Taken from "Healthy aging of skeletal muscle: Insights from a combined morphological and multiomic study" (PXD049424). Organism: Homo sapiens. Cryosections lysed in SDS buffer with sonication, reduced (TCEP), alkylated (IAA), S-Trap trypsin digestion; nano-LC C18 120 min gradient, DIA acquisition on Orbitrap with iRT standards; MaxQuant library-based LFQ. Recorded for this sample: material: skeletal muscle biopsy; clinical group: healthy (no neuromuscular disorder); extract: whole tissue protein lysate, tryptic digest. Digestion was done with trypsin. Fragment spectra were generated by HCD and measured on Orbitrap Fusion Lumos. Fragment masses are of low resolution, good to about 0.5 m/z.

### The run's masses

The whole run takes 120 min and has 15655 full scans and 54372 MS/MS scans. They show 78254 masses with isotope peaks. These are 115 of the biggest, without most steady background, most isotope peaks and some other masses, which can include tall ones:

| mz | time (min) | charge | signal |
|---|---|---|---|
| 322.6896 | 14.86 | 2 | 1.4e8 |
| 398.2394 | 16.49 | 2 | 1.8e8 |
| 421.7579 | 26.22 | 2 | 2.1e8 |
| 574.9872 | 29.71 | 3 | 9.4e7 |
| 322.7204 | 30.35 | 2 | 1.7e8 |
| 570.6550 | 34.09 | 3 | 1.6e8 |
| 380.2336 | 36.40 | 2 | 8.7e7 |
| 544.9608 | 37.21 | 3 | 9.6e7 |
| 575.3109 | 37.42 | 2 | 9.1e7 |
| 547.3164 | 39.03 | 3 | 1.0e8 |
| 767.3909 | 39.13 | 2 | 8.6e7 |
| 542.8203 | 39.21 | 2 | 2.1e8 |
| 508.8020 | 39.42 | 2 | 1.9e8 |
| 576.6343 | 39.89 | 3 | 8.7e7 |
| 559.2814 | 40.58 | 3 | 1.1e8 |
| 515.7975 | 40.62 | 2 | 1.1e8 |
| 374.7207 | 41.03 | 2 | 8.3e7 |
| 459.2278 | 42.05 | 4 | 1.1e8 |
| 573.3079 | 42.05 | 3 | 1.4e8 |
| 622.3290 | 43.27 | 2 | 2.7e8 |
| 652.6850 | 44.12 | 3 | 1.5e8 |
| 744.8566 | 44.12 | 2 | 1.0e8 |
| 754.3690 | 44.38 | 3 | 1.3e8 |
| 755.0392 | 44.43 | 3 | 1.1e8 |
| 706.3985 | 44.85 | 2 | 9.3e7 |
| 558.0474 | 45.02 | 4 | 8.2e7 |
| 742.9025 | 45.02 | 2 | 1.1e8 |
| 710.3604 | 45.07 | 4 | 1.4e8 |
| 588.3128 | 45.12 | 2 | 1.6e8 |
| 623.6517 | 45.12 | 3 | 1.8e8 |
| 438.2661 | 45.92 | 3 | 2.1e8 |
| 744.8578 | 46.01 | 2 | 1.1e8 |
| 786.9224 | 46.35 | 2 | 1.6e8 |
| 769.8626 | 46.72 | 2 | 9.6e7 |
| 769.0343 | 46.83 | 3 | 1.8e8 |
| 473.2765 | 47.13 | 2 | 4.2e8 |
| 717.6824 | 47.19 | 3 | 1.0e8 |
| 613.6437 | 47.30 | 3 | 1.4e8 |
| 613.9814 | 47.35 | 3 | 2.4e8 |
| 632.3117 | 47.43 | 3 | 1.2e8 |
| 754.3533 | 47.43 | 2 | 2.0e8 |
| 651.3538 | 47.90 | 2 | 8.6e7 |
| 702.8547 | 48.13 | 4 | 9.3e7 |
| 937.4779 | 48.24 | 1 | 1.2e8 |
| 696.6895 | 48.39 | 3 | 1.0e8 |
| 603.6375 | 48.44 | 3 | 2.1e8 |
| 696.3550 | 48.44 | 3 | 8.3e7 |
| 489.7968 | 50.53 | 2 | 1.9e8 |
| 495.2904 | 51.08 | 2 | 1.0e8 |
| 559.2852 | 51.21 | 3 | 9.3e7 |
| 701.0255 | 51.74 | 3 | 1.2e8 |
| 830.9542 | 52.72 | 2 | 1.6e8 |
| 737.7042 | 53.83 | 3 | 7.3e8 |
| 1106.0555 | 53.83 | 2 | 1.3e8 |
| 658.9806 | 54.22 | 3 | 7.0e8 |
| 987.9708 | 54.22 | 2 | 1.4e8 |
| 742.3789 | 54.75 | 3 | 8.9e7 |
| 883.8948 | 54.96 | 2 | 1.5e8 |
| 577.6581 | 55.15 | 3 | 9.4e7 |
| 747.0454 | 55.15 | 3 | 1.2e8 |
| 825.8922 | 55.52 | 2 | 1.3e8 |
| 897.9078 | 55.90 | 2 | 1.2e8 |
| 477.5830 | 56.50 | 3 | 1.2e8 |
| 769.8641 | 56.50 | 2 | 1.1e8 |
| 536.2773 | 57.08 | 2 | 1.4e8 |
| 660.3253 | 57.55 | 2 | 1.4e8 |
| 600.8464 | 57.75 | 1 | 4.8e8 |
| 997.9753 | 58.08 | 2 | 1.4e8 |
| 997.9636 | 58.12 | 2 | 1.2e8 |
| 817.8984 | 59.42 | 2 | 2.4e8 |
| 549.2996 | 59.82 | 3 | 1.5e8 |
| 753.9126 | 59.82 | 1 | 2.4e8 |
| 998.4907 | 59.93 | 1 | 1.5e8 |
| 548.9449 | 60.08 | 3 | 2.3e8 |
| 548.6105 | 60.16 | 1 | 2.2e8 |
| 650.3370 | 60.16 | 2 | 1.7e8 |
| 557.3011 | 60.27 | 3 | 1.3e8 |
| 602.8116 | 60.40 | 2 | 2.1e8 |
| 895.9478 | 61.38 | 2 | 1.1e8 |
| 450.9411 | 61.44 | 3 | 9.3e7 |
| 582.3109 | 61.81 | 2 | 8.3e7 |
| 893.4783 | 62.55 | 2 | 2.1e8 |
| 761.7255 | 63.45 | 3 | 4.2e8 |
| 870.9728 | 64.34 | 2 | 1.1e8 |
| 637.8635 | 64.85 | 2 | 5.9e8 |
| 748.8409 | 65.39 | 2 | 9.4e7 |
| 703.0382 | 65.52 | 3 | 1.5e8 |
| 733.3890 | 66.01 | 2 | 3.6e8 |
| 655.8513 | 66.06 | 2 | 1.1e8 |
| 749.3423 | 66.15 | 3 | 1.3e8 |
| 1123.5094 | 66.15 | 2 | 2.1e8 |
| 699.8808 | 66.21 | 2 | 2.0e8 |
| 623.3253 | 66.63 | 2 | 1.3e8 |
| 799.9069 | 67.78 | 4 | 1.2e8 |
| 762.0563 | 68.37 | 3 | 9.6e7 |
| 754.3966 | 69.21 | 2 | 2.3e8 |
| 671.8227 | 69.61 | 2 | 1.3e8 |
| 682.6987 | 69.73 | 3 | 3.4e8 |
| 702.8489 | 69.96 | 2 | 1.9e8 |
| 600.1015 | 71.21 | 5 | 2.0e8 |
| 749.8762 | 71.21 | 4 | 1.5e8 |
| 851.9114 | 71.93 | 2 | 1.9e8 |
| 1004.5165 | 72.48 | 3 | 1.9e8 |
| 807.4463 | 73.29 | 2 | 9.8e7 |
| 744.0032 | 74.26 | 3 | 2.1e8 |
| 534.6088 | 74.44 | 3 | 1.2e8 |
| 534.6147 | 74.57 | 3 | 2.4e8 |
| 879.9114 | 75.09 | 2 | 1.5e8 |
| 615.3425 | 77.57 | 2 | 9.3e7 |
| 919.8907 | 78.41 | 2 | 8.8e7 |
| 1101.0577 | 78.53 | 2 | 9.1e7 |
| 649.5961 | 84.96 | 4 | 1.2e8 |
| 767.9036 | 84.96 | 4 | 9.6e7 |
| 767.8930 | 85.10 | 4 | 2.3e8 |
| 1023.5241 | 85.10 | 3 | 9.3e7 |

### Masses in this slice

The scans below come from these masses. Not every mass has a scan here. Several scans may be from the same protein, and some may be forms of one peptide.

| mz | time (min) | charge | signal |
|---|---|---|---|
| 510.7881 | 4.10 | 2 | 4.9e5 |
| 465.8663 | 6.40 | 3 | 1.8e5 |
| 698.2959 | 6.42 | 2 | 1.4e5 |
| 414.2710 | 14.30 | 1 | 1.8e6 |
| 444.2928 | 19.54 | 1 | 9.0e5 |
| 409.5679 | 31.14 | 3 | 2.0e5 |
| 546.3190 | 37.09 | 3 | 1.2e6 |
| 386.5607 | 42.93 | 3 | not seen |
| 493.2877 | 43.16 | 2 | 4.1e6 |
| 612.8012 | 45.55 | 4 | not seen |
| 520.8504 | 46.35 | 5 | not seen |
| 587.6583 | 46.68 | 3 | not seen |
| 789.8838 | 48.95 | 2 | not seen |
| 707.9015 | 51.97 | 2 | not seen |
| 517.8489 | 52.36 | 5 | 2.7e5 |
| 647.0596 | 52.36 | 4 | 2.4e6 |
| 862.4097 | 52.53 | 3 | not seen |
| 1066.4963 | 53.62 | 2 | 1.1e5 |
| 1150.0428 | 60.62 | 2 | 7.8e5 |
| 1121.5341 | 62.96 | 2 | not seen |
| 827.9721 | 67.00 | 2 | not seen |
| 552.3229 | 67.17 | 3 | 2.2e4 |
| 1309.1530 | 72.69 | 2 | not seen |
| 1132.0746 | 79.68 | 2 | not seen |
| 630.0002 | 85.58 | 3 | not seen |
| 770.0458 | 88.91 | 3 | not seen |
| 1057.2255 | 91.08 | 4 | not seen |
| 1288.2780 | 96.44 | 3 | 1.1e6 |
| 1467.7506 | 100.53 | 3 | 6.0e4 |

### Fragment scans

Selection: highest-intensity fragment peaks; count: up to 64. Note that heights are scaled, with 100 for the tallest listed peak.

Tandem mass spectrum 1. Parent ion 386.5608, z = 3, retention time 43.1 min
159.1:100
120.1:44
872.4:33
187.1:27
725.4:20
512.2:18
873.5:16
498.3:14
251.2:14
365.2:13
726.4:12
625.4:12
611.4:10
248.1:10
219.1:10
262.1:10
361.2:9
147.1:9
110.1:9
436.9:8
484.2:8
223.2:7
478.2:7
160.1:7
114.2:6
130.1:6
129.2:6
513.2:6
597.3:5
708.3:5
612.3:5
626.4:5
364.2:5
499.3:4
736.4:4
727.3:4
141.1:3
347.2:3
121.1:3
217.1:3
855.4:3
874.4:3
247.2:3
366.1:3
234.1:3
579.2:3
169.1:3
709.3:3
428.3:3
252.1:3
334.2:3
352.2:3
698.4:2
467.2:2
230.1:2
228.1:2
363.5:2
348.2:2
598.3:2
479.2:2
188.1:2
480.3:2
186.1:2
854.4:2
Fragment ions:
y1 +K: 147.1
y2 +T: 248.1
y3 +I: 361.2
y4 +H: 498.3
y5 +L: 611.4
y6 +N: 725.4
y7 +F: 872.4
y7²⁺: 436.9
b2 +VS: 187.1
y2-H2O: 230.1
b2-H2O: 169.1
a2: 159.1
immonium H: 110.1
immonium F: 120.1
y4+i: 499.3
y5+i: 612.3
y6+i: 726.4
y7+i: 873.5
Ranked matches:
- VSVFNLHITK | very high, 99%

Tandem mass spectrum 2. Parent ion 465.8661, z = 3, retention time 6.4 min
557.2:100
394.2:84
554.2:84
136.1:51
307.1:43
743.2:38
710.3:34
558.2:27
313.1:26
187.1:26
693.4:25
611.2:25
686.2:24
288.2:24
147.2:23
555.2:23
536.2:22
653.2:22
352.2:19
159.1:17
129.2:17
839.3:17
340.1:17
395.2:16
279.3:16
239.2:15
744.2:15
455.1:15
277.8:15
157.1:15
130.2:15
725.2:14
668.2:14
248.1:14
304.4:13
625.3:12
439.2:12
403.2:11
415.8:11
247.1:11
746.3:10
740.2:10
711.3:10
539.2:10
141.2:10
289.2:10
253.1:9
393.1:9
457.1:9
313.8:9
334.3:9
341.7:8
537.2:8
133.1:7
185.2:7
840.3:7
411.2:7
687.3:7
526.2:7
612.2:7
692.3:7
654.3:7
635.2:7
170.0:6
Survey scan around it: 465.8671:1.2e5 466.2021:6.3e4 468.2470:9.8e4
Fragment ions:
y1 +K: 147.2
y2 +C[+57.0215]: 307.1
y3 +S: 394.2
y4 +Y: 557.2
y4²⁺: 279.3
y5 +E: 686.2
y6 +G: 743.2
b3 +VDH: 352.2
b4 +S: 439.2
b5 +D: 554.2
b5²⁺: 277.8
b6 +V: 653.2
b7 +G: 710.3
b8 +E: 839.3
b11²⁺ +YSC[+57.0215]: 625.3
y4-H2O: 539.2
y5-H2O: 668.2
b6-H2O: 635.2
b7-H2O: 692.3
a2: 187.1
a5: 526.2
b5-H2O or b10-H2O²⁺: 536.2
immonium Y: 136.1
y3+i: 395.2
b5+i: 555.2
y4+i: 558.2
b6+i: 654.3
y5+i: 687.3
b7+i: 711.3
y6+i: 744.2
b8+i: 840.3
Ranked matches:
- VDHSDVGEYSC[+57.0215]K | very high, 99%

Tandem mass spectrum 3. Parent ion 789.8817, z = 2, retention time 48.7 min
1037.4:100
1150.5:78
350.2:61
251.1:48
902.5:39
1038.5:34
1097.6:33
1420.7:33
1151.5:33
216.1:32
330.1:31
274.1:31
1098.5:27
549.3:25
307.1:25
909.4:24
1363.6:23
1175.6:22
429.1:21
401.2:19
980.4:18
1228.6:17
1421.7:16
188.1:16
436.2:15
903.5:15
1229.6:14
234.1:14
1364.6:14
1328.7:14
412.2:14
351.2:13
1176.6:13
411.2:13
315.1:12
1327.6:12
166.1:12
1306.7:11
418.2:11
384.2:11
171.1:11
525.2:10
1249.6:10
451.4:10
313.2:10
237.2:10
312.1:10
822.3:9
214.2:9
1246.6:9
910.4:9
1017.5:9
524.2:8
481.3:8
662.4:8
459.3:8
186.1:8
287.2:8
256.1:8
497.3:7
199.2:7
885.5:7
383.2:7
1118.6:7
Fragment ions:
y2 +C[+57.0215]K: 307.1
y3 +E: 436.2
y4 +L: 549.3
y5 +I: 662.4
y6 +C[+57.0215]: 822.3
y7 +S: 909.4
y8 +A: 980.4
y9 +G: 1037.4
y10 +L: 1150.5
y11 +V: 1249.6
y12 +G: 1306.7
y13 +G: 1363.6
b2 +NT: 216.1
b4 +GG: 330.1
b5 +V: 429.1
y3-H2O: 418.2
b2-NH3: 199.2
b3-NH3: 256.1
b4-H2O: 312.1
b4-NH3: 313.2
b5-H2O: 411.2
b5-NH3: 412.2
b6-H2O: 524.2
b6-NH3: 525.2
a2: 188.1
a5: 401.2
y7+i: 910.4
y9+i: 1038.5
y10+i: 1151.5
y13+i: 1364.6
Ranked matches:
- NTGGVLGASC[+57.0215]ILEC[+57.0215]K | very high, 99%

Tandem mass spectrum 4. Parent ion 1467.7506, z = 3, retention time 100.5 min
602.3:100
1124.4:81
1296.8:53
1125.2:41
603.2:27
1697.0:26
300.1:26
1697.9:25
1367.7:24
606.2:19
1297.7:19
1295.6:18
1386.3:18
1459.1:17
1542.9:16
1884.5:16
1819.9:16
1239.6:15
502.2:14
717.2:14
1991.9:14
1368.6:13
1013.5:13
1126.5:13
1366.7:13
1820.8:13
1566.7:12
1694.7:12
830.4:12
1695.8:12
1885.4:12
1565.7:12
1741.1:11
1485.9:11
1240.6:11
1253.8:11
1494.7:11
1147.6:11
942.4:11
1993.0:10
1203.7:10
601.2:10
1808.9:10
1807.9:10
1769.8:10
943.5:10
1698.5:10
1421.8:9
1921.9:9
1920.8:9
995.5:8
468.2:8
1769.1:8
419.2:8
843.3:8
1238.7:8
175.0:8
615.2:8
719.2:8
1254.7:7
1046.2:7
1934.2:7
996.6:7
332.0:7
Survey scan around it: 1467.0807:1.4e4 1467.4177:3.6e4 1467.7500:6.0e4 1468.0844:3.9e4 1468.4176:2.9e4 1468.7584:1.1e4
Fragment ions:
y1 +R: 175.0
y5: 606.2
y6 +I: 719.2
y8 +YL: 995.5
y10 +DE: 1239.6
y11 +K: 1367.7
y22²⁺: 1253.8
y26²⁺: 1485.9
y30²⁺: 1697.0
y32²⁺ +GS: 1769.1
y33²⁺ +T: 1819.9
b3 +LAD: 300.1
y4-NH3: 502.2
b6-H2O: 615.2
a4: 419.2
y9 or y19²⁺: 1124.4
y10+i: 1240.6
y11+i: 1368.6
Ranked matches:
- LADFSVETGSPIVLEATYTGTPPISVSWIKDEYLISQSER isolated at M+2 | low, 45%
- LADFSVETGSPIVLEATYTGTPPISVSWIKDEYLISQ[+0.9840]SER isolated at M+1 | low, 40%

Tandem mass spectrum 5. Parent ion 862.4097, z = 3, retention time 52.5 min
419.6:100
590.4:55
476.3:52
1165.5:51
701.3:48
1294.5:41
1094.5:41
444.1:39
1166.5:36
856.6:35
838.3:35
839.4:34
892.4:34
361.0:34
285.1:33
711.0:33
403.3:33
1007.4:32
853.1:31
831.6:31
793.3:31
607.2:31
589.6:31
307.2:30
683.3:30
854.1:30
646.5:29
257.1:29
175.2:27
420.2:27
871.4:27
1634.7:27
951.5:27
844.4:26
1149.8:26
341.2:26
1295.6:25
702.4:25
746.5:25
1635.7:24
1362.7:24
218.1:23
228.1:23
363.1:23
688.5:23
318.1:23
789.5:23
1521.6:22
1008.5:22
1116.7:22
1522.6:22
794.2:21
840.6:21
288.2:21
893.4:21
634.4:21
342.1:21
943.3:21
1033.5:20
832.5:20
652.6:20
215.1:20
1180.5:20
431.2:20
Fragment ions:
y2 +C[+57.0215]K: 307.2
y3 +H: 444.1
y4 +Y: 607.2
y6 +GE: 793.3
y7 +V: 892.4
y8 +D: 1007.4
y9 +S: 1094.5
y10 +A: 1165.5
y11 +E: 1294.5
y13 +NL: 1521.6
y14 +L: 1634.7
y16²⁺ +HI: 943.3
b2 +HF: 285.1
b6: 701.3
b7 +H: 838.3
b7²⁺: 419.6
b8 +I: 951.5
b8²⁺: 476.3
b11²⁺ +LNL: 646.5
b11³⁺: 431.2
b12²⁺ +E: 711.0
b13²⁺ +A: 746.5
b6-H2O: 683.3
a2: 257.1
p-H2O³⁺: 856.6
b6+i: 702.4
y7+i: 893.4
y8+i: 1008.5
y10+i: 1166.5
y11+i: 1295.6
y13+i: 1522.6
y14+i: 1635.7
Ranked matches:
- HFDTSLHILNLEASDVGEYHC[+57.0215]K | very high, 99%

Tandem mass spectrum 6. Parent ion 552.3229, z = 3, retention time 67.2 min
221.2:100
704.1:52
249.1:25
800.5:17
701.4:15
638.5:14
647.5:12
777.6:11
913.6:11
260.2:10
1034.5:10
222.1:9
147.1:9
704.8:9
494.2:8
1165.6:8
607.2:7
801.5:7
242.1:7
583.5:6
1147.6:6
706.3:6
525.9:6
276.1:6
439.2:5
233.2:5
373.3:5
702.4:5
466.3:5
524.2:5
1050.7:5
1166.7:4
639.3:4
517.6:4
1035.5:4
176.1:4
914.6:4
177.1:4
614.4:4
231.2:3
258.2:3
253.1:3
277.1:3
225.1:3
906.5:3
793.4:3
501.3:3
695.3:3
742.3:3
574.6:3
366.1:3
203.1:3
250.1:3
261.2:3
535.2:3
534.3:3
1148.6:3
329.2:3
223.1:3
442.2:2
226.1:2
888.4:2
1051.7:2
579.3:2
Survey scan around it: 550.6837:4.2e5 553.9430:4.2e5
Fragment ions:
y1 +K: 147.1
y2 +L: 260.2
y3 +I: 373.3
y4 +Q: 501.3
y5 +L: 614.4
y6 +S: 701.4
y7 +V: 800.5
y8 +L: 913.6
y9 +H: 1050.7
y9²⁺: 525.9
y10 +D: 1165.6
y10²⁺: 583.5
y11²⁺ +Q: 647.5
y12²⁺ +I: 704.1
y13²⁺ +F: 777.6
b2 +TF: 249.1
b6: 742.3
y2-H2O: 242.1
y11-H2O²⁺: 638.5
b2-H2O: 231.2
a2: 221.2
y6+i: 702.4
y7+i: 801.5
y8+i: 914.6
y9+i: 1051.7
y10+i: 1166.7
Ranked matches:
- TFIQDHLVSLQILK | very high, 99%

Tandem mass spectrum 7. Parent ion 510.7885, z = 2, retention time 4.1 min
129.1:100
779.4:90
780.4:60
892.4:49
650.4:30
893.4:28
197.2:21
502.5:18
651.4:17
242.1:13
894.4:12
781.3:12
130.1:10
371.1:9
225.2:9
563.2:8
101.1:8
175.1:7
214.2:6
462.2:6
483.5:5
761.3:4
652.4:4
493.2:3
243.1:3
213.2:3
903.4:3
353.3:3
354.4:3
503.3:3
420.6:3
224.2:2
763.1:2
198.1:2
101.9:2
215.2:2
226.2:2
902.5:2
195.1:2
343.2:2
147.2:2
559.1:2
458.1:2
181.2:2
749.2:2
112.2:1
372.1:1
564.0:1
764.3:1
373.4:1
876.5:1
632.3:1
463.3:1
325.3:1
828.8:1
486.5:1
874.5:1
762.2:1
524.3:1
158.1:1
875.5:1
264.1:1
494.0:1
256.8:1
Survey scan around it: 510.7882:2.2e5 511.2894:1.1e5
Fragment ions:
y1 +R: 175.1
y4 +SSL: 462.2
y5 +T: 563.2
y6 +S: 650.4
y7 +E: 779.4
y8 +I: 892.4
b2 +KI: 242.1
b3 +E: 371.1
y7-H2O: 761.3
b2-H2O: 224.2
b2-NH3: 225.2
b3-H2O: 353.3
a1: 101.1
a2: 214.2
b3+i: 372.1
y4+i: 463.3
y5+i: 564.0
y7-H2O+i: 762.2
y8+i: 893.4
Ranked matches:
- KIESTSSLR | very high, 99%

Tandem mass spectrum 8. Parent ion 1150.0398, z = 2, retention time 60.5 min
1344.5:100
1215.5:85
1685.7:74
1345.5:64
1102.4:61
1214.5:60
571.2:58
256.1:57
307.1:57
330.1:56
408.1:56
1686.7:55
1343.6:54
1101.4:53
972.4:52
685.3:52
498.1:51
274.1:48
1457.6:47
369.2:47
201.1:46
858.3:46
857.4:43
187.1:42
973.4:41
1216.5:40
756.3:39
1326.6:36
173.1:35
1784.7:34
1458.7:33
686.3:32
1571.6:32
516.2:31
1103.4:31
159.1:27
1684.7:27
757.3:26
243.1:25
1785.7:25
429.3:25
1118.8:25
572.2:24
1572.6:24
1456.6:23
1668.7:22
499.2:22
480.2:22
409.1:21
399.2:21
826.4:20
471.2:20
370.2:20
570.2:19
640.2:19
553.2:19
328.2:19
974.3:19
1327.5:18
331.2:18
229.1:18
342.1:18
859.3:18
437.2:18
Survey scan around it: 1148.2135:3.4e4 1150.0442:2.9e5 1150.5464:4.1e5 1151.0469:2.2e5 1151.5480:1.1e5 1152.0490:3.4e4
Fragment ions:
y2 +C[+57.0215]K: 307.1
y3 +T: 408.1
y4 +Y: 571.2
y5 +N: 685.3
y6 +A: 756.3
y7 +T: 857.4
y8 +D: 972.4
y9 +E: 1101.4
y10 +L: 1214.5
y11 +E: 1343.6
y12 +L: 1456.6
y14 +NN: 1684.7
b2 +SV: 187.1
b3 +S: 274.1
b5 +LE: 516.2
y4-H2O: 553.2
b3-H2O: 256.1
b4-H2O: 369.2
b5-H2O: 498.1
b8-NH3: 826.4
a2: 159.1
y3+i: 409.1
b5-H2O+i: 499.2
y4+i: 572.2
y8+i: 973.4
Ranked matches:
- SVSLEVNNLELEDTANYTC[+57.0215]K | very high, 99%

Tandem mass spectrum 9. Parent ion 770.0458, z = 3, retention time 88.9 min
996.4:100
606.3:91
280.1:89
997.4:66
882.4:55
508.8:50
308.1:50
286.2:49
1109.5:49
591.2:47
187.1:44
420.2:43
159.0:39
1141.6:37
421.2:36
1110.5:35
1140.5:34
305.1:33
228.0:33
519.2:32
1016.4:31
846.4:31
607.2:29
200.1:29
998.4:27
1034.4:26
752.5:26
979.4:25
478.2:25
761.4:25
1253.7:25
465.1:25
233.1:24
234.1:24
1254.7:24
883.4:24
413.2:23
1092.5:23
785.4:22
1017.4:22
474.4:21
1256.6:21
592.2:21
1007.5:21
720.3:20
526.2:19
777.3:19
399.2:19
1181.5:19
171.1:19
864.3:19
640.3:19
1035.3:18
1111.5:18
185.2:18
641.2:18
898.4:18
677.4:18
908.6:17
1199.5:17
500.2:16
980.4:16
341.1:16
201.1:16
Fragment ions:
y2 +SK: 234.1
y3 +A: 305.1
y4 +D: 420.2
y5 +V: 519.2
y6 +S: 606.3
y8 +LY: 882.4
y9 +N: 996.4
y10 +L: 1109.5
y11 +F: 1256.6
b2 +C[+57.0215]F: 308.1
b4 +IG: 478.2
b6 +LE: 720.3
b7 +G: 777.3
b8 +S: 864.3
b11 +TSF: 1199.5
y9-NH3: 979.4
y10-NH3: 1092.5
b8-H2O: 846.4
b10-H2O: 1034.4
b11-H2O: 1181.5
b14-H2O²⁺: 761.4
a2: 280.1
b5 or b11-H2O²⁺: 591.2
y6+i: 607.2
y8+i: 883.4
y9-NH3+i: 980.4
y9+i: 997.4
b10-H2O+i: 1035.3
y10+i: 1110.5
Ranked matches:
- C[+57.0215]FIGLEGSTSFLNLYSVDASK | very high, 99%

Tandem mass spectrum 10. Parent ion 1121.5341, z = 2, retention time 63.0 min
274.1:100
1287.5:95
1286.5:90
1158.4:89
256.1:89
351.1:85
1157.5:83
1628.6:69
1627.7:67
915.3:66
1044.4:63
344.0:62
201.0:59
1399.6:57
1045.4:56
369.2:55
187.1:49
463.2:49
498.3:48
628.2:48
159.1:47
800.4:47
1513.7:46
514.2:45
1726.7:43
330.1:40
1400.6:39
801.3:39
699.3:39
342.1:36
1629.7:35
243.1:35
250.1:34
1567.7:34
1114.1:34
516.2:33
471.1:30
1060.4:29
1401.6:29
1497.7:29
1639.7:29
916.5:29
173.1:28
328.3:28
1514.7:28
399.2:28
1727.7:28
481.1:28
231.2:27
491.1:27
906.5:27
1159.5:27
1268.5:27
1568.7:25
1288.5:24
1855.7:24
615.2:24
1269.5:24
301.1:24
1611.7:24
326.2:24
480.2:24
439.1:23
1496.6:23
Relative to scan 8, this peptide measures about 57.01 Da lighter. Shared peaks include that scan's b2, b3 and b5. Moved by the same mass: scan 8's y2 to 250.1, y3 to 351.1, y4 to 514.2, y5 to 628.2, y6 to 699.3.
Fragment ions:
y2 +CK: 250.1
y3 +T: 351.1
y4 +Y: 514.2
y5 +N: 628.2
y6 +A: 699.3
y7 +T: 800.4
y8 +D: 915.3
y9 +E: 1044.4
y10 +L: 1157.5
y11 +E: 1286.5
y12 +L: 1399.6
y13 +N: 1513.7
y14 +N: 1627.7
y15 +V: 1726.7
y16 +E: 1855.7
b2 +SV: 187.1
b3 +S: 274.1
b5 +LE: 516.2
b6 +V: 615.2
y11-H2O: 1268.5
y13-NH3: 1496.6
b3-H2O: 256.1
b4-H2O: 369.2
b5-H2O: 498.3
a2: 159.1
y8+i: 916.5
y12+i: 1400.6
y13+i: 1514.7
y14+i: 1628.6
y15+i: 1727.7
Ranked matches:
- SVSLEVNNLELEDTANYTCK | very high, 99%

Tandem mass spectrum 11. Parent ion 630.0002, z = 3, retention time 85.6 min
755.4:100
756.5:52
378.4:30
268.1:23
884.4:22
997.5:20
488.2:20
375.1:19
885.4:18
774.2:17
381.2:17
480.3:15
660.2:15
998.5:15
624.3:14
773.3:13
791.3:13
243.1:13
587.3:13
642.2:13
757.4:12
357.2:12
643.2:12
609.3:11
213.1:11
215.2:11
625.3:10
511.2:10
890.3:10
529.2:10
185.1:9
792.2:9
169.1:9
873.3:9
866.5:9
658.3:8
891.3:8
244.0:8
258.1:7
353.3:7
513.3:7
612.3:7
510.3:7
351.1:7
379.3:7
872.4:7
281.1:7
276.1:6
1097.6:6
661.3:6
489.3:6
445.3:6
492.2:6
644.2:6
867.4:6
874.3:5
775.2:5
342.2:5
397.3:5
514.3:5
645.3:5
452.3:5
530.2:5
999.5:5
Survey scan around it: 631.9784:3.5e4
Fragment ions:
y2 +EK: 276.1
y3 +V: 375.1
y4 +I: 488.2
y5 +V: 587.3
y6 +A: 658.3
y7 +P: 755.4
y7²⁺: 378.4
y8 +E: 884.4
y9 +L: 997.5
y2-H2O: 258.1
y3-H2O: 357.2
y8-H2O: 866.5
b7-H2O: 774.2
b8-H2O: 873.3
p-H2O³⁺: 624.3
y4+i: 489.3
y7+i: 756.5
y9+i: 998.5
Ranked matches:
- EN[+0.9840]MATLMVLEPAVIVEK | low, 45%
- ENMATLMVLEPAVIVEK isolated at M+1 | low, 45%

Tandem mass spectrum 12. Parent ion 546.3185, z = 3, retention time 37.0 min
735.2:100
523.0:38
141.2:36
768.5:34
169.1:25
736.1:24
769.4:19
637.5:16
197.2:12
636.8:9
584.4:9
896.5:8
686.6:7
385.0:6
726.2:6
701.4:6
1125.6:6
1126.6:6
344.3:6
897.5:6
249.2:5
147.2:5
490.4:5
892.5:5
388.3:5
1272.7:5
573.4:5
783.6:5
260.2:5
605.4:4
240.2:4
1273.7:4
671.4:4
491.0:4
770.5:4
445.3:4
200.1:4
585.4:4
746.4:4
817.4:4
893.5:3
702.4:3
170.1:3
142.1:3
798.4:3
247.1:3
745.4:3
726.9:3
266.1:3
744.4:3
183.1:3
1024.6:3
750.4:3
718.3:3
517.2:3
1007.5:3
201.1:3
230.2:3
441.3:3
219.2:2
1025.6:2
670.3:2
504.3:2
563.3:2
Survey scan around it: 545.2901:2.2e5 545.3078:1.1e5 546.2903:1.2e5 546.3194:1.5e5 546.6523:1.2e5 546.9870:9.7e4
Fragment ions:
y1 +K: 147.2
y2 +L: 260.2
y4 +GA: 388.3
y6 +PV: 584.4
y7 +S: 671.4
y8 +P: 768.5
y9 +K: 896.5
y10 +Q: 1024.6
y11 +T: 1125.6
y11²⁺: 563.3
y12 +F: 1272.7
y12²⁺: 636.8
y13²⁺ +V: 686.6
y14²⁺ +P: 735.2
y15²⁺ +P: 783.6
y15³⁺: 523.0
b2 +AP: 169.1
b3 +P: 266.1
y8-H2O: 750.4
a2: 141.2
y8+i: 769.4
y9+i: 897.5
y12+i: 1273.7
Ranked matches:
- APPVFTQKPSPVGALK | very high, 99%

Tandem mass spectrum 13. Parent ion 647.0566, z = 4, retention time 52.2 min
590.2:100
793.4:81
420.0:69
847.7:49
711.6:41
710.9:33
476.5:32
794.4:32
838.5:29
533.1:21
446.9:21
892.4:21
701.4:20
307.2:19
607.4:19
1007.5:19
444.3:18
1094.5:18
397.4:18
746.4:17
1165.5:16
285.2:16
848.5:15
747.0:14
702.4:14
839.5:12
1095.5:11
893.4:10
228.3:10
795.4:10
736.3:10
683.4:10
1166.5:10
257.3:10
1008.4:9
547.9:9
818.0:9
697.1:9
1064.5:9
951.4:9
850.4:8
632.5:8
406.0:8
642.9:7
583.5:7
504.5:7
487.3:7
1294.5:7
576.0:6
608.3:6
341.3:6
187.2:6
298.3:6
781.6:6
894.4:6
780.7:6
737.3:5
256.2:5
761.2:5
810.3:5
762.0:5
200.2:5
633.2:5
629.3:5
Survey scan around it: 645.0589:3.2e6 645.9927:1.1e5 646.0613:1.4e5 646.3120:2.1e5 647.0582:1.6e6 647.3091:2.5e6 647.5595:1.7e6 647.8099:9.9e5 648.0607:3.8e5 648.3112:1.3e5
Same neutral mass as scan 5, at another charge and at about the same time. Shared peaks include scan 5's y3, y4, y6, y7, y8, y9, y10 and y11.
Fragment ions:
y2 +C[+57.0215]K: 307.2
y3 +H: 444.3
y4 +Y: 607.4
y5 +E: 736.3
y6 +G: 793.4
y6²⁺: 397.4
y7 +V: 892.4
y7²⁺: 446.9
y8 +D: 1007.5
y8²⁺: 504.5
y9 +S: 1094.5
y9²⁺: 547.9
y10 +A: 1165.5
y11 +E: 1294.5
y13²⁺ +NL: 761.2
y14²⁺ +L: 818.0
y16³⁺ +HI: 629.3
b2 +HF: 285.2
b6: 701.4
b7²⁺ +H: 420.0
b8 +I: 951.4
b8²⁺: 476.5
b9 +L: 1064.5
b9²⁺: 533.1
b12²⁺ +NLE: 710.9
b13²⁺ +A: 746.4
b15²⁺ +SD: 847.7
b6-H2O: 683.4
a2: 257.3
b10²⁺ or y4-NH3: 590.2
b7 or b15-H2O²⁺: 838.5
p-H2O⁴⁺: 642.9
y4+i: 608.3
y5+i: 737.3
y6+i: 794.4
y7+i: 893.4
y8+i: 1008.4
y9+i: 1095.5
y10+i: 1166.5
Ranked matches:
- HFDTSLHILNLEASDVGEYHC[+57.0215]K | very high, 99%

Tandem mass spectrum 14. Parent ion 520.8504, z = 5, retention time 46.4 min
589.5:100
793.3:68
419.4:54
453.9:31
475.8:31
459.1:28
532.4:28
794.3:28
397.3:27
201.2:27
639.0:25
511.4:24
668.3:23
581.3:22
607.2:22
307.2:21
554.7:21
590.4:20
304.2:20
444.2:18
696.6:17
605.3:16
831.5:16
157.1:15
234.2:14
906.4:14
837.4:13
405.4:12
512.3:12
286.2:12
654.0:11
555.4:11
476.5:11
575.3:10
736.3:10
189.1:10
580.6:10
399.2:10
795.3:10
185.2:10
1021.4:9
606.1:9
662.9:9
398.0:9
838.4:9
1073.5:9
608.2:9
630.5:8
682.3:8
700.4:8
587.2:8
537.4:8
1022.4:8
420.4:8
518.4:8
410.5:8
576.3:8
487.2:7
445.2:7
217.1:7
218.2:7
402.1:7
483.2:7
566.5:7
Fragment ions:
y2 +C[+57.0215]K: 307.2
y3 +H: 444.2
y4 +Y: 607.2
y4²⁺: 304.2
y5 +E: 736.3
y6 +G: 793.3
y6²⁺: 397.3
y7 +I: 906.4
y7²⁺: 453.9
y8 +D: 1021.4
y8²⁺: 511.4
y10²⁺ +TS: 605.3
y11²⁺ +D: 662.9
b3 +NFH: 399.2
b5 +TS: 587.2
b6 +I: 700.4
b7 +H: 837.4
b7²⁺: 419.4
b8²⁺ +I: 475.8
b9²⁺ +L: 532.4
b10²⁺ +N: 589.5
b11²⁺ +V: 639.0
b12²⁺ +D: 696.6
b4-NH3: 483.2
b6-H2O: 682.3
a2: 234.2
y3+i: 445.2
y4+i: 608.2
y6+i: 794.3
b7+i: 838.4
y8+i: 1022.4
Ranked matches:
- NFHTSIHILNVDTSDIGEYHC[+57.0215]K | very high, 99%

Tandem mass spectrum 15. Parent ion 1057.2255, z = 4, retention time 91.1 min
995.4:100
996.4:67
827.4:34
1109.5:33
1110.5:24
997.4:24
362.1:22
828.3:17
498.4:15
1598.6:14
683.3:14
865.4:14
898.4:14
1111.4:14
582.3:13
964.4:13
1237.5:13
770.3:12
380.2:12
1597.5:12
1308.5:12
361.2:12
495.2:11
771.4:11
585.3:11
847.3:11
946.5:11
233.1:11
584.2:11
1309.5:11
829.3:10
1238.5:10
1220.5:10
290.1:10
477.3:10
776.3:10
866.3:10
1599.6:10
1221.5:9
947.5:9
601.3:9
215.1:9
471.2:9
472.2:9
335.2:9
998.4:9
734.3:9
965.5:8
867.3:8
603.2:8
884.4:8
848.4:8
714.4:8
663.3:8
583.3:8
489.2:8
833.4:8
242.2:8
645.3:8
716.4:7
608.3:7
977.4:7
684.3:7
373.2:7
Fragment ions:
y3 +STK: 335.2
y4 +C[+57.0215]: 495.2
y5 +S: 582.3
y6 +T: 683.3
y7 +S: 770.3
y8 +G: 827.4
y9 +A: 898.4
y10 +P: 995.4
y10²⁺: 498.4
y11 +N: 1109.5
y12 +Q: 1237.5
y13 +A: 1308.5
y15 +C[+57.0215]E: 1597.5
b2 +MT: 233.1
b3 +F: 380.2
b5 +ID: 608.3
b8 +SVA: 865.4
b9 +V: 964.4
y4-H2O: 477.3
y10-H2O: 977.4
y10-H2O²⁺: 489.2
y12-NH3: 1220.5
b2-H2O: 215.1
b3-H2O: 362.1
b7-H2O: 776.3
b9-H2O: 946.5
y6+i: 684.3
y8+i: 828.3
b8+i: 866.3
b9+i: 965.5
y10+i: 996.4
y11+i: 1110.5
y12-NH3+i: 1221.5
y12+i: 1238.5
y13+i: 1309.5
y15+i: 1598.6
Ranked matches:
- MTFIDSVAVIQMNNLSTEDSGDFIC[+57.0215]EAQNPAGSTSC[+57.0215]STK | high, 90%

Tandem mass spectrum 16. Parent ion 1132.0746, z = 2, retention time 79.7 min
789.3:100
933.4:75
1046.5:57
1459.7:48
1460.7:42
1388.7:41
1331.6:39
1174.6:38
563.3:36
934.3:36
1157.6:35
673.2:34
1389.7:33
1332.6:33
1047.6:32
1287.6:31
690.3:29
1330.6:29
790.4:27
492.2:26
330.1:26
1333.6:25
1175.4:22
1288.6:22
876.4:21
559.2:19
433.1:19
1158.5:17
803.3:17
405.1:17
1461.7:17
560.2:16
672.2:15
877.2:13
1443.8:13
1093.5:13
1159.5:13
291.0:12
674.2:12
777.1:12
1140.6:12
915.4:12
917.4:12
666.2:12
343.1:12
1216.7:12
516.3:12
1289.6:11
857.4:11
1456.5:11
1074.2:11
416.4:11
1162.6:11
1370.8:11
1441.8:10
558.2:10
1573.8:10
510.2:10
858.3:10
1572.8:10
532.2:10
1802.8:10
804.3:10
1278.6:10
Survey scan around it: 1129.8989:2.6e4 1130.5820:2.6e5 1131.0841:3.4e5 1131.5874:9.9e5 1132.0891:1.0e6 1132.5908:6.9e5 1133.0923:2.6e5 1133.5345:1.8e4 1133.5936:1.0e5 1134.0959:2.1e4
Fragment ions:
y4: 405.1
y5 +S: 492.2
y6 +A: 563.3
y8 +PE: 789.3
y9 +S: 876.4
y10 +G: 933.4
y11 +L: 1046.5
y13 +LQ[+0.9840]: 1288.6
y14 +T: 1389.7
y15 +A: 1460.7
y16 +I: 1573.8
y18 +DN: 1802.8
b6: 690.3
b7 +I: 803.3
b12: 1330.6
y10-H2O: 915.4
b3-H2O: 330.1
b5-H2O: 558.2
b5-NH3: 559.2
b6-H2O: 672.2
b6-NH3: 673.2
b8-NH3: 857.4
b6-NH3+i: 674.2
y8+i: 790.4
b7+i: 804.3
y9+i: 877.2
y10+i: 934.3
y11+i: 1047.6
y13+i: 1289.6
y15+i: 1461.7
Ranked matches:
- ISFIDNIATLQ[+0.9840]LGSPEASNSGK | low, 60%
- ISFIDNIATLQLGSPEASNSGK isolated at M+1 | very low, 20%
- another sequence or form | very low, 20%

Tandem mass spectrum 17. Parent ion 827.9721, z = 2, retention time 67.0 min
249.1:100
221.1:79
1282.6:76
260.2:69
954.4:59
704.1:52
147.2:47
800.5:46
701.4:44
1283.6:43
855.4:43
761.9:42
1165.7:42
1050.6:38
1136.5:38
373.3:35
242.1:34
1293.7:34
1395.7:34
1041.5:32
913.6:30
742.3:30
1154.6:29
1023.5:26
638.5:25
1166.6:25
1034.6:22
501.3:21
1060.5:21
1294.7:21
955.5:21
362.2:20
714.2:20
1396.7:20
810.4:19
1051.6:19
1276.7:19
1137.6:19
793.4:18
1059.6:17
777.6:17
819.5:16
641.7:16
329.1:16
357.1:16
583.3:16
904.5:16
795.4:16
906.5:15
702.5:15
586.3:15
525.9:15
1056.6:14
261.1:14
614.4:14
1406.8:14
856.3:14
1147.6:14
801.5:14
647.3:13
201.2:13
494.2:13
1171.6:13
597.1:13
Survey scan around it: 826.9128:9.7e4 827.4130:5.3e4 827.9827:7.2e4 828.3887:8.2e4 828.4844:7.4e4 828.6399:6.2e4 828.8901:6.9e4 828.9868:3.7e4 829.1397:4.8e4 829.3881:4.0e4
Same neutral mass as scan 6, in a different charge state and at about the same time. The peaks in common include that scan's y8, y9, y9²⁺, y10, y10²⁺, y11²⁺, y12²⁺ and y13²⁺.
Fragment ions:
y1 +K: 147.2
y2 +L: 260.2
y3 +I: 373.3
y4 +Q: 501.3
y5 +L: 614.4
y6 +S: 701.4
y7 +V: 800.5
y8 +L: 913.6
y9 +H: 1050.6
y9²⁺: 525.9
y10 +D: 1165.7
y10²⁺: 583.3
y11 +Q: 1293.7
y11²⁺: 647.3
y12 +I: 1406.8
y12²⁺: 704.1
y13²⁺ +F: 777.6
b2 +TF: 249.1
b3 +I: 362.2
b6 +QDH: 742.3
b7 +L: 855.4
b8 +V: 954.4
b9 +S: 1041.5
b10 +L: 1154.6
b11 +Q: 1282.6
b12 +I: 1395.7
y2-H2O: 242.1
y10-H2O: 1147.6
y11-NH3: 1276.7
y11-H2O²⁺: 638.5
b9-H2O: 1023.5
a2: 221.1
a6: 714.2
y6+i: 702.5
y7+i: 801.5
b7+i: 856.3
b8+i: 955.5
y9+i: 1051.6
y10+i: 1166.6
b11+i: 1283.6
y11+i: 1294.7
b12+i: 1396.7
Ranked matches:
- TFIQDHLVSLQILK | high, 90%

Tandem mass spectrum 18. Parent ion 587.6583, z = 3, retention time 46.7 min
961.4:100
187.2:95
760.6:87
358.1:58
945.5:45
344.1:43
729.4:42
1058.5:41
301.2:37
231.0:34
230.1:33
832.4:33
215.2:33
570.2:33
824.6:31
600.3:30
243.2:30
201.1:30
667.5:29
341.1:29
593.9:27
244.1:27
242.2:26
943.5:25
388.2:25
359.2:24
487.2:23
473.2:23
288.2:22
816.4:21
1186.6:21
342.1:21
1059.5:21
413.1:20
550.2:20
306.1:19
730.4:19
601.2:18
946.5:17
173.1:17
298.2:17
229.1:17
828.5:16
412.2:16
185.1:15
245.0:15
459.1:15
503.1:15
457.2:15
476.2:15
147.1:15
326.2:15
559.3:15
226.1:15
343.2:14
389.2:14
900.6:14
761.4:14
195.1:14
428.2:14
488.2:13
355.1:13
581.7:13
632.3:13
Fragment ions:
y1 +K: 147.1
y3 +GP: 301.2
y4 +S: 388.2
y5 +V: 487.2
y6 +L: 600.3
y7 +E: 729.4
y8 +V: 828.5
y9 +D: 943.5
y10 +D: 1058.5
y11 +K: 1186.6
y11²⁺: 593.9
y12²⁺ +F: 667.5
y13²⁺ +W: 760.6
y14²⁺ +K: 824.6
y14³⁺: 550.2
b2 +IK: 242.2
b3 +W: 428.2
b4²⁺ +F: 288.2
y2-H2O: 226.1
y7+i: 730.4
y10+i: 1059.5
Ranked matches:
- IKWFKDDVELVSGPK | very high, 99%

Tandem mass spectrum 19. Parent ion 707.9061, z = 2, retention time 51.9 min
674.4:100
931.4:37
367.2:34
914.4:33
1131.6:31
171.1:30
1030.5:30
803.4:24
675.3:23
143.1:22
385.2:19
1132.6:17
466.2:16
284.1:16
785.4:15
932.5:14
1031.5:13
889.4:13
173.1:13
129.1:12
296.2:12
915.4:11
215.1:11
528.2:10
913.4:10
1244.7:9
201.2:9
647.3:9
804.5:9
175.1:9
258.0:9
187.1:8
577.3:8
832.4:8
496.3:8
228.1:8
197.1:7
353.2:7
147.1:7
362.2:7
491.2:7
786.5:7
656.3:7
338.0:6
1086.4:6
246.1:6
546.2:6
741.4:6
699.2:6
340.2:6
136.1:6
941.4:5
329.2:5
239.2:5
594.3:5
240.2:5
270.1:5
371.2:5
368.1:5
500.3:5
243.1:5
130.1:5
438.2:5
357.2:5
Fragment ions:
y1 +K: 147.1
y2 +V: 246.1
y5 +PSF: 577.3
y6 +P: 674.4
y7 +E: 803.4
y8 +Q: 931.4
y9 +V: 1030.5
y10 +T: 1131.6
y11 +L: 1244.7
b2 +AV: 171.1
b3 +L: 284.1
b4 +T: 385.2
b7 +VQE: 741.4
y1-H2O: 129.1
y2-H2O: 228.1
y6-H2O: 656.3
y7-H2O: 785.4
y8-H2O: 913.4
y8-NH3: 914.4
b4-H2O: 367.2
b6-H2O: 594.3
a2: 143.1
a4: 357.2
b5-H2O or y8²⁺: 466.2
b4-H2O+i: 368.1
y6+i: 675.3
y7-H2O+i: 786.5
y7+i: 804.5
y8-NH3+i: 915.4
y8+i: 932.5
y9+i: 1031.5
y10+i: 1132.6
Ranked matches:
- AVLTVQEPPSFVK | high, 90%

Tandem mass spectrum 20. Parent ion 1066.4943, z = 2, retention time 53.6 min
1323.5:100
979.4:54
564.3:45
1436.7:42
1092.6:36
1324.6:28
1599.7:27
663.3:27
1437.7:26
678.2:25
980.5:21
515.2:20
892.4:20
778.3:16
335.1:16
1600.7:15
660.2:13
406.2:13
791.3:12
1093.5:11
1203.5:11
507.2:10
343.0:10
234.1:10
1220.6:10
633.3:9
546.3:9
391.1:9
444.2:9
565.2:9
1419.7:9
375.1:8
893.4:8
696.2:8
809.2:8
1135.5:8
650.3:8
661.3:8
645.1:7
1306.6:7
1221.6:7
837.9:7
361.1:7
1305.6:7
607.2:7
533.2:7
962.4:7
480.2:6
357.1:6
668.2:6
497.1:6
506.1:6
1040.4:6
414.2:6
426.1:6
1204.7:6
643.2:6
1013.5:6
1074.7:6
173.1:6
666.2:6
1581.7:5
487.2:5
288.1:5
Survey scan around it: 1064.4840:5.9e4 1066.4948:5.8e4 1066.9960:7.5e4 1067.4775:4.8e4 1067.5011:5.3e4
Fragment ions:
y2 +SK: 234.1
y3 +T: 335.1
y4 +A: 406.2
y5 +T: 507.2
y6 +G: 564.3
y7 +V: 663.3
y8 +D: 778.3
y9 +N: 892.4
y10 +S: 979.4
y11 +L: 1092.6
y12 +Q: 1220.6
y13 +C: 1323.5
y14 +I: 1436.7
y15 +Y: 1599.7
b2 +AT: 173.1
b3 +D: 288.1
b4 +S: 375.1
b6 +GT: 533.2
b7 +Y: 696.2
b8 +I: 809.2
b10 +CQ: 1040.4
y6-H2O: 546.3
y10-NH3: 962.4
y12-NH3: 1203.5
y13-H2O: 1305.6
y13-NH3: 1306.6
y14-NH3: 1419.7
y15-H2O: 1581.7
b4-H2O: 357.1
b5-H2O: 414.2
b6-H2O: 515.2
b7-H2O: 678.2
b8-H2O: 791.3
b11-H2O: 1135.5
a7: 668.2
y6+i: 565.2
y9+i: 893.4
y10+i: 980.5
y11+i: 1093.5
y12+i: 1221.6
y13+i: 1324.6
y14+i: 1437.7
y15+i: 1600.7
Ranked matches:
- ATDSGTYICQLSNDVGTATSK | very high, 99%

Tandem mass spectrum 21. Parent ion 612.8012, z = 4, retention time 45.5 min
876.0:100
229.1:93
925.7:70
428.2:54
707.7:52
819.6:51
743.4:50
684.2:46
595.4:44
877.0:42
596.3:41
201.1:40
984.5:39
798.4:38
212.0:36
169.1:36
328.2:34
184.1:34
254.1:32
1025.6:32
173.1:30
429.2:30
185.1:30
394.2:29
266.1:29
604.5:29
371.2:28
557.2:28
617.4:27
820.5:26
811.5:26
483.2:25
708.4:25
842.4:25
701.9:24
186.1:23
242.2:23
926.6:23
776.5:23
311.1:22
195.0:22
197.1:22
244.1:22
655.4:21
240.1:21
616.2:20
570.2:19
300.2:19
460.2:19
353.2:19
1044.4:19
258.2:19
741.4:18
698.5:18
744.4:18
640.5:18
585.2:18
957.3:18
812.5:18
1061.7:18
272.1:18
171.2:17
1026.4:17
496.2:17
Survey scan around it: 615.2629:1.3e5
Relative to scan 2, the neutral mass is about 1052.60 Da heavier. Shared peaks include that scan's y3, y4 and y6.
Fragment ions:
y3 +SC[+57.0215]K: 394.2
y4 +Y: 557.2
y6 +GE: 743.4
y7 +V: 842.4
y8 +D: 957.3
y9 +S: 1044.4
y14²⁺: 819.6
y15²⁺ +I: 876.0
y16²⁺ +V: 925.7
y18²⁺ +SL: 1025.6
y18³⁺: 684.2
y19³⁺ +A: 707.7
b2 +NN: 229.1
b3 +V: 328.2
b8: 811.5
b2-NH3: 212.0
b3-NH3: 311.1
a2: 201.1
a3: 300.2
a4: 371.2
y12²⁺ or b7: 698.5
y6+i: 744.4
Ranked matches:
- NNVASLVINKVDHSDVGEYSC[+57.0215]K | very high, 99%

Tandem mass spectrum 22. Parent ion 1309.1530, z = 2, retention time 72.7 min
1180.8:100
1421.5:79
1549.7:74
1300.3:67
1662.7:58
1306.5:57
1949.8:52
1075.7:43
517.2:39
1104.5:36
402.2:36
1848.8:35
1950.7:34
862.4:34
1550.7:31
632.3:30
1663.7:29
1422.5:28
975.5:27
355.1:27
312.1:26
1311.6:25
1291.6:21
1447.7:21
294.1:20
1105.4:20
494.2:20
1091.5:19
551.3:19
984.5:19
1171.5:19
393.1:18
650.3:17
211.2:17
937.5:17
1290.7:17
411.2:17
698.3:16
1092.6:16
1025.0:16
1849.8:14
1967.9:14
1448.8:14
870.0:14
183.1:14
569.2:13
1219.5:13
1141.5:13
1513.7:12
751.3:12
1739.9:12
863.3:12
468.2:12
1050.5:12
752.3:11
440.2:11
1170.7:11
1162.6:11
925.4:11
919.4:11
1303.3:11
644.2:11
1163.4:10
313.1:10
Fragment ions:
y3 +NIR: 402.2
y4 +D: 517.2
y5 +D: 632.3
y7 +TE: 862.4
y8 +I: 975.5
y9 +E: 1104.5
y10 +D: 1219.5
y11 +S: 1306.5
y12 +D: 1421.5
y13 +K: 1549.7
y14 +L: 1662.7
y15 +W: 1848.8
y15²⁺: 925.4
y16 +T: 1949.8
y17²⁺ +V: 1025.0
y18²⁺ +T: 1075.7
y20²⁺ +PI: 1180.8
b4: 355.1
b5 +I: 468.2
b6 +T: 569.2
b12: 1311.6
b14 +SD: 1513.7
y20-H2O²⁺: 1171.5
b6-H2O: 551.3
b7-H2O: 650.3
b8-H2O: 751.3
b9-H2O: 937.5
b10-H2O: 1050.5
b18-H2O: 1967.9
a5: 440.2
p-H2O²⁺: 1300.3
y7+i: 863.3
y9+i: 1105.4
y12+i: 1422.5
y13+i: 1550.7
y14+i: 1663.7
y15+i: 1849.8
y16+i: 1950.7
Ranked matches:
- GSLPITVTWLKDSDEITEDDNIR | very high, 99%

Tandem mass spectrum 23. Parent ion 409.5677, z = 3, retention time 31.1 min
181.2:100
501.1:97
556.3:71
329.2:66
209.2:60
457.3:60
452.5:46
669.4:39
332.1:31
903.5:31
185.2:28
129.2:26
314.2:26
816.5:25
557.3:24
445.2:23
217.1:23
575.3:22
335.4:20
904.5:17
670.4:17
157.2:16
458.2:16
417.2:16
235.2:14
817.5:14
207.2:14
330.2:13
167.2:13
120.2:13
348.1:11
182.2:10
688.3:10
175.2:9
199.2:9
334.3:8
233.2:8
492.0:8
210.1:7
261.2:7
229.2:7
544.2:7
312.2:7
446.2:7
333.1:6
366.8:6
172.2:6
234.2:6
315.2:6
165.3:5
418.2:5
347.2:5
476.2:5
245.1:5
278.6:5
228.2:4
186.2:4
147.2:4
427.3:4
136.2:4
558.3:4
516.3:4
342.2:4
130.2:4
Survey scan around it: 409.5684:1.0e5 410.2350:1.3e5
Fragment ions:
y1 +R: 175.2
y3 +PG: 329.2
y3²⁺: 165.3
y4 +K: 457.3
y4²⁺: 229.2
y5 +V: 556.3
y6 +L: 669.4
y6²⁺: 335.4
y7 +F: 816.5
y8 +S: 903.5
y8²⁺: 452.5
y9²⁺ +P: 501.1
y9³⁺: 334.3
y1-H2O: 157.2
y3-NH3: 312.2
a2: 199.2
immonium F: 120.2
y4+i: 458.2
y5+i: 557.3
y6+i: 670.4
y7+i: 817.5
y8+i: 904.5
Ranked matches:
- EPPSFLVKPGR | very high, 99%

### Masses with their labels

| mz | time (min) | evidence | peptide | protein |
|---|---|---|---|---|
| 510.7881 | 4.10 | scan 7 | KIESTSSLR | TTN |
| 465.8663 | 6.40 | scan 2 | VDHSDVGEYSC[+57.0215]K | TTN |
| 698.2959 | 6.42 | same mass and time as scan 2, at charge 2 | VDHSDVGEYSC[+57.0215]K | TTN |
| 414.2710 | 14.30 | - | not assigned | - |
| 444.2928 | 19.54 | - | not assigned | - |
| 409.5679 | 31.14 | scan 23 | EPPSFLVKPGR | TTN |
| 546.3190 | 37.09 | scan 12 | APPVFTQKPSPVGALK | TTN |
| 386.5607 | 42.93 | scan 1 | VSVFNLHITK | TTN |
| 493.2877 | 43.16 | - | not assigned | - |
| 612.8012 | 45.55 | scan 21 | NNVASLVINKVDHSDVGEYSC[+57.0215]K | TTN |
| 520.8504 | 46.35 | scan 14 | NFHTSIHILNVDTSDIGEYHC[+57.0215]K | TTN |
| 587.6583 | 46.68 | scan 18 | IKWFKDDVELVSGPK | TTN |
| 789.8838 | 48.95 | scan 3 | NTGGVLGASC[+57.0215]ILEC[+57.0215]K | TTN |
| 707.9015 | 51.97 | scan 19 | AVLTVQEPPSFVK | TTN |
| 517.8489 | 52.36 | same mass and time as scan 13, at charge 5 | HFDTSLHILNLEASDVGEYHC[+57.0215]K | TTN |
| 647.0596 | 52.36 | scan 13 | HFDTSLHILNLEASDVGEYHC[+57.0215]K | TTN |
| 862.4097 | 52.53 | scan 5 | HFDTSLHILNLEASDVGEYHC[+57.0215]K | TTN |
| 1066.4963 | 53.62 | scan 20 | ATDSGTYICQLSNDVGTATSK | TTN |
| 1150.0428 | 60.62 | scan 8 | SVSLEVNNLELEDTANYTC[+57.0215]K | TTN |
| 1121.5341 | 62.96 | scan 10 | SVSLEVNNLELEDTANYTCK | TTN |
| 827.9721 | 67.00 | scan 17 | TFIQDHLVSLQILK | TTN |
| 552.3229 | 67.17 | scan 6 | TFIQDHLVSLQILK | TTN |
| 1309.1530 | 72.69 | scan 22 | GSLPITVTWLKDSDEITEDDNIR | TTN |
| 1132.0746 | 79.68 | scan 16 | ISFIDNIATLQ[+0.9840]LGSPEASNSGK (uncertain) | TTN, if the peptide is right |
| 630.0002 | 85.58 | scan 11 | EN[+0.9840]MATLMVLEPAVIVEK (uncertain) | TTN |
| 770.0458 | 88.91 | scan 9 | C[+57.0215]FIGLEGSTSFLNLYSVDASK | TTN |
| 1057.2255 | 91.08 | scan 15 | MTFIDSVAVIQMNNLSTEDSGDFIC[+57.0215]EAQNPAGSTSC[+57.0215]STK | TTN |
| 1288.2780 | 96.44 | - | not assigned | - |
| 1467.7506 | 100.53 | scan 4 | LADFSVETGSPIVLEATYTGTPPISVSWIKDEYLISQSER isolated at M+2 (uncertain) | TTN |

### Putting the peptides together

- Scans 1, 2, 3, 4, 5, 6, 7, 8, 9, 10, 11, 12, 13, 14, 15, 17, 18, 19, 20, 21, 22 and 23: 19 peptides of Titin (TTN, Q8WZ42). These scans cover residues 5368-5381, 5418-5426, 5438-5460, 5759-5779, 5934-5943, 6218-6237, 6255-6265, 6288-6323, 6399-6437, 6496-6517, 6620-6636, 6735-6749, 6812-6824, 7383-7398, 7437-7458, 7860-7899 and 7999-8020 of its 34350 residues. Scan 16 may belong here too.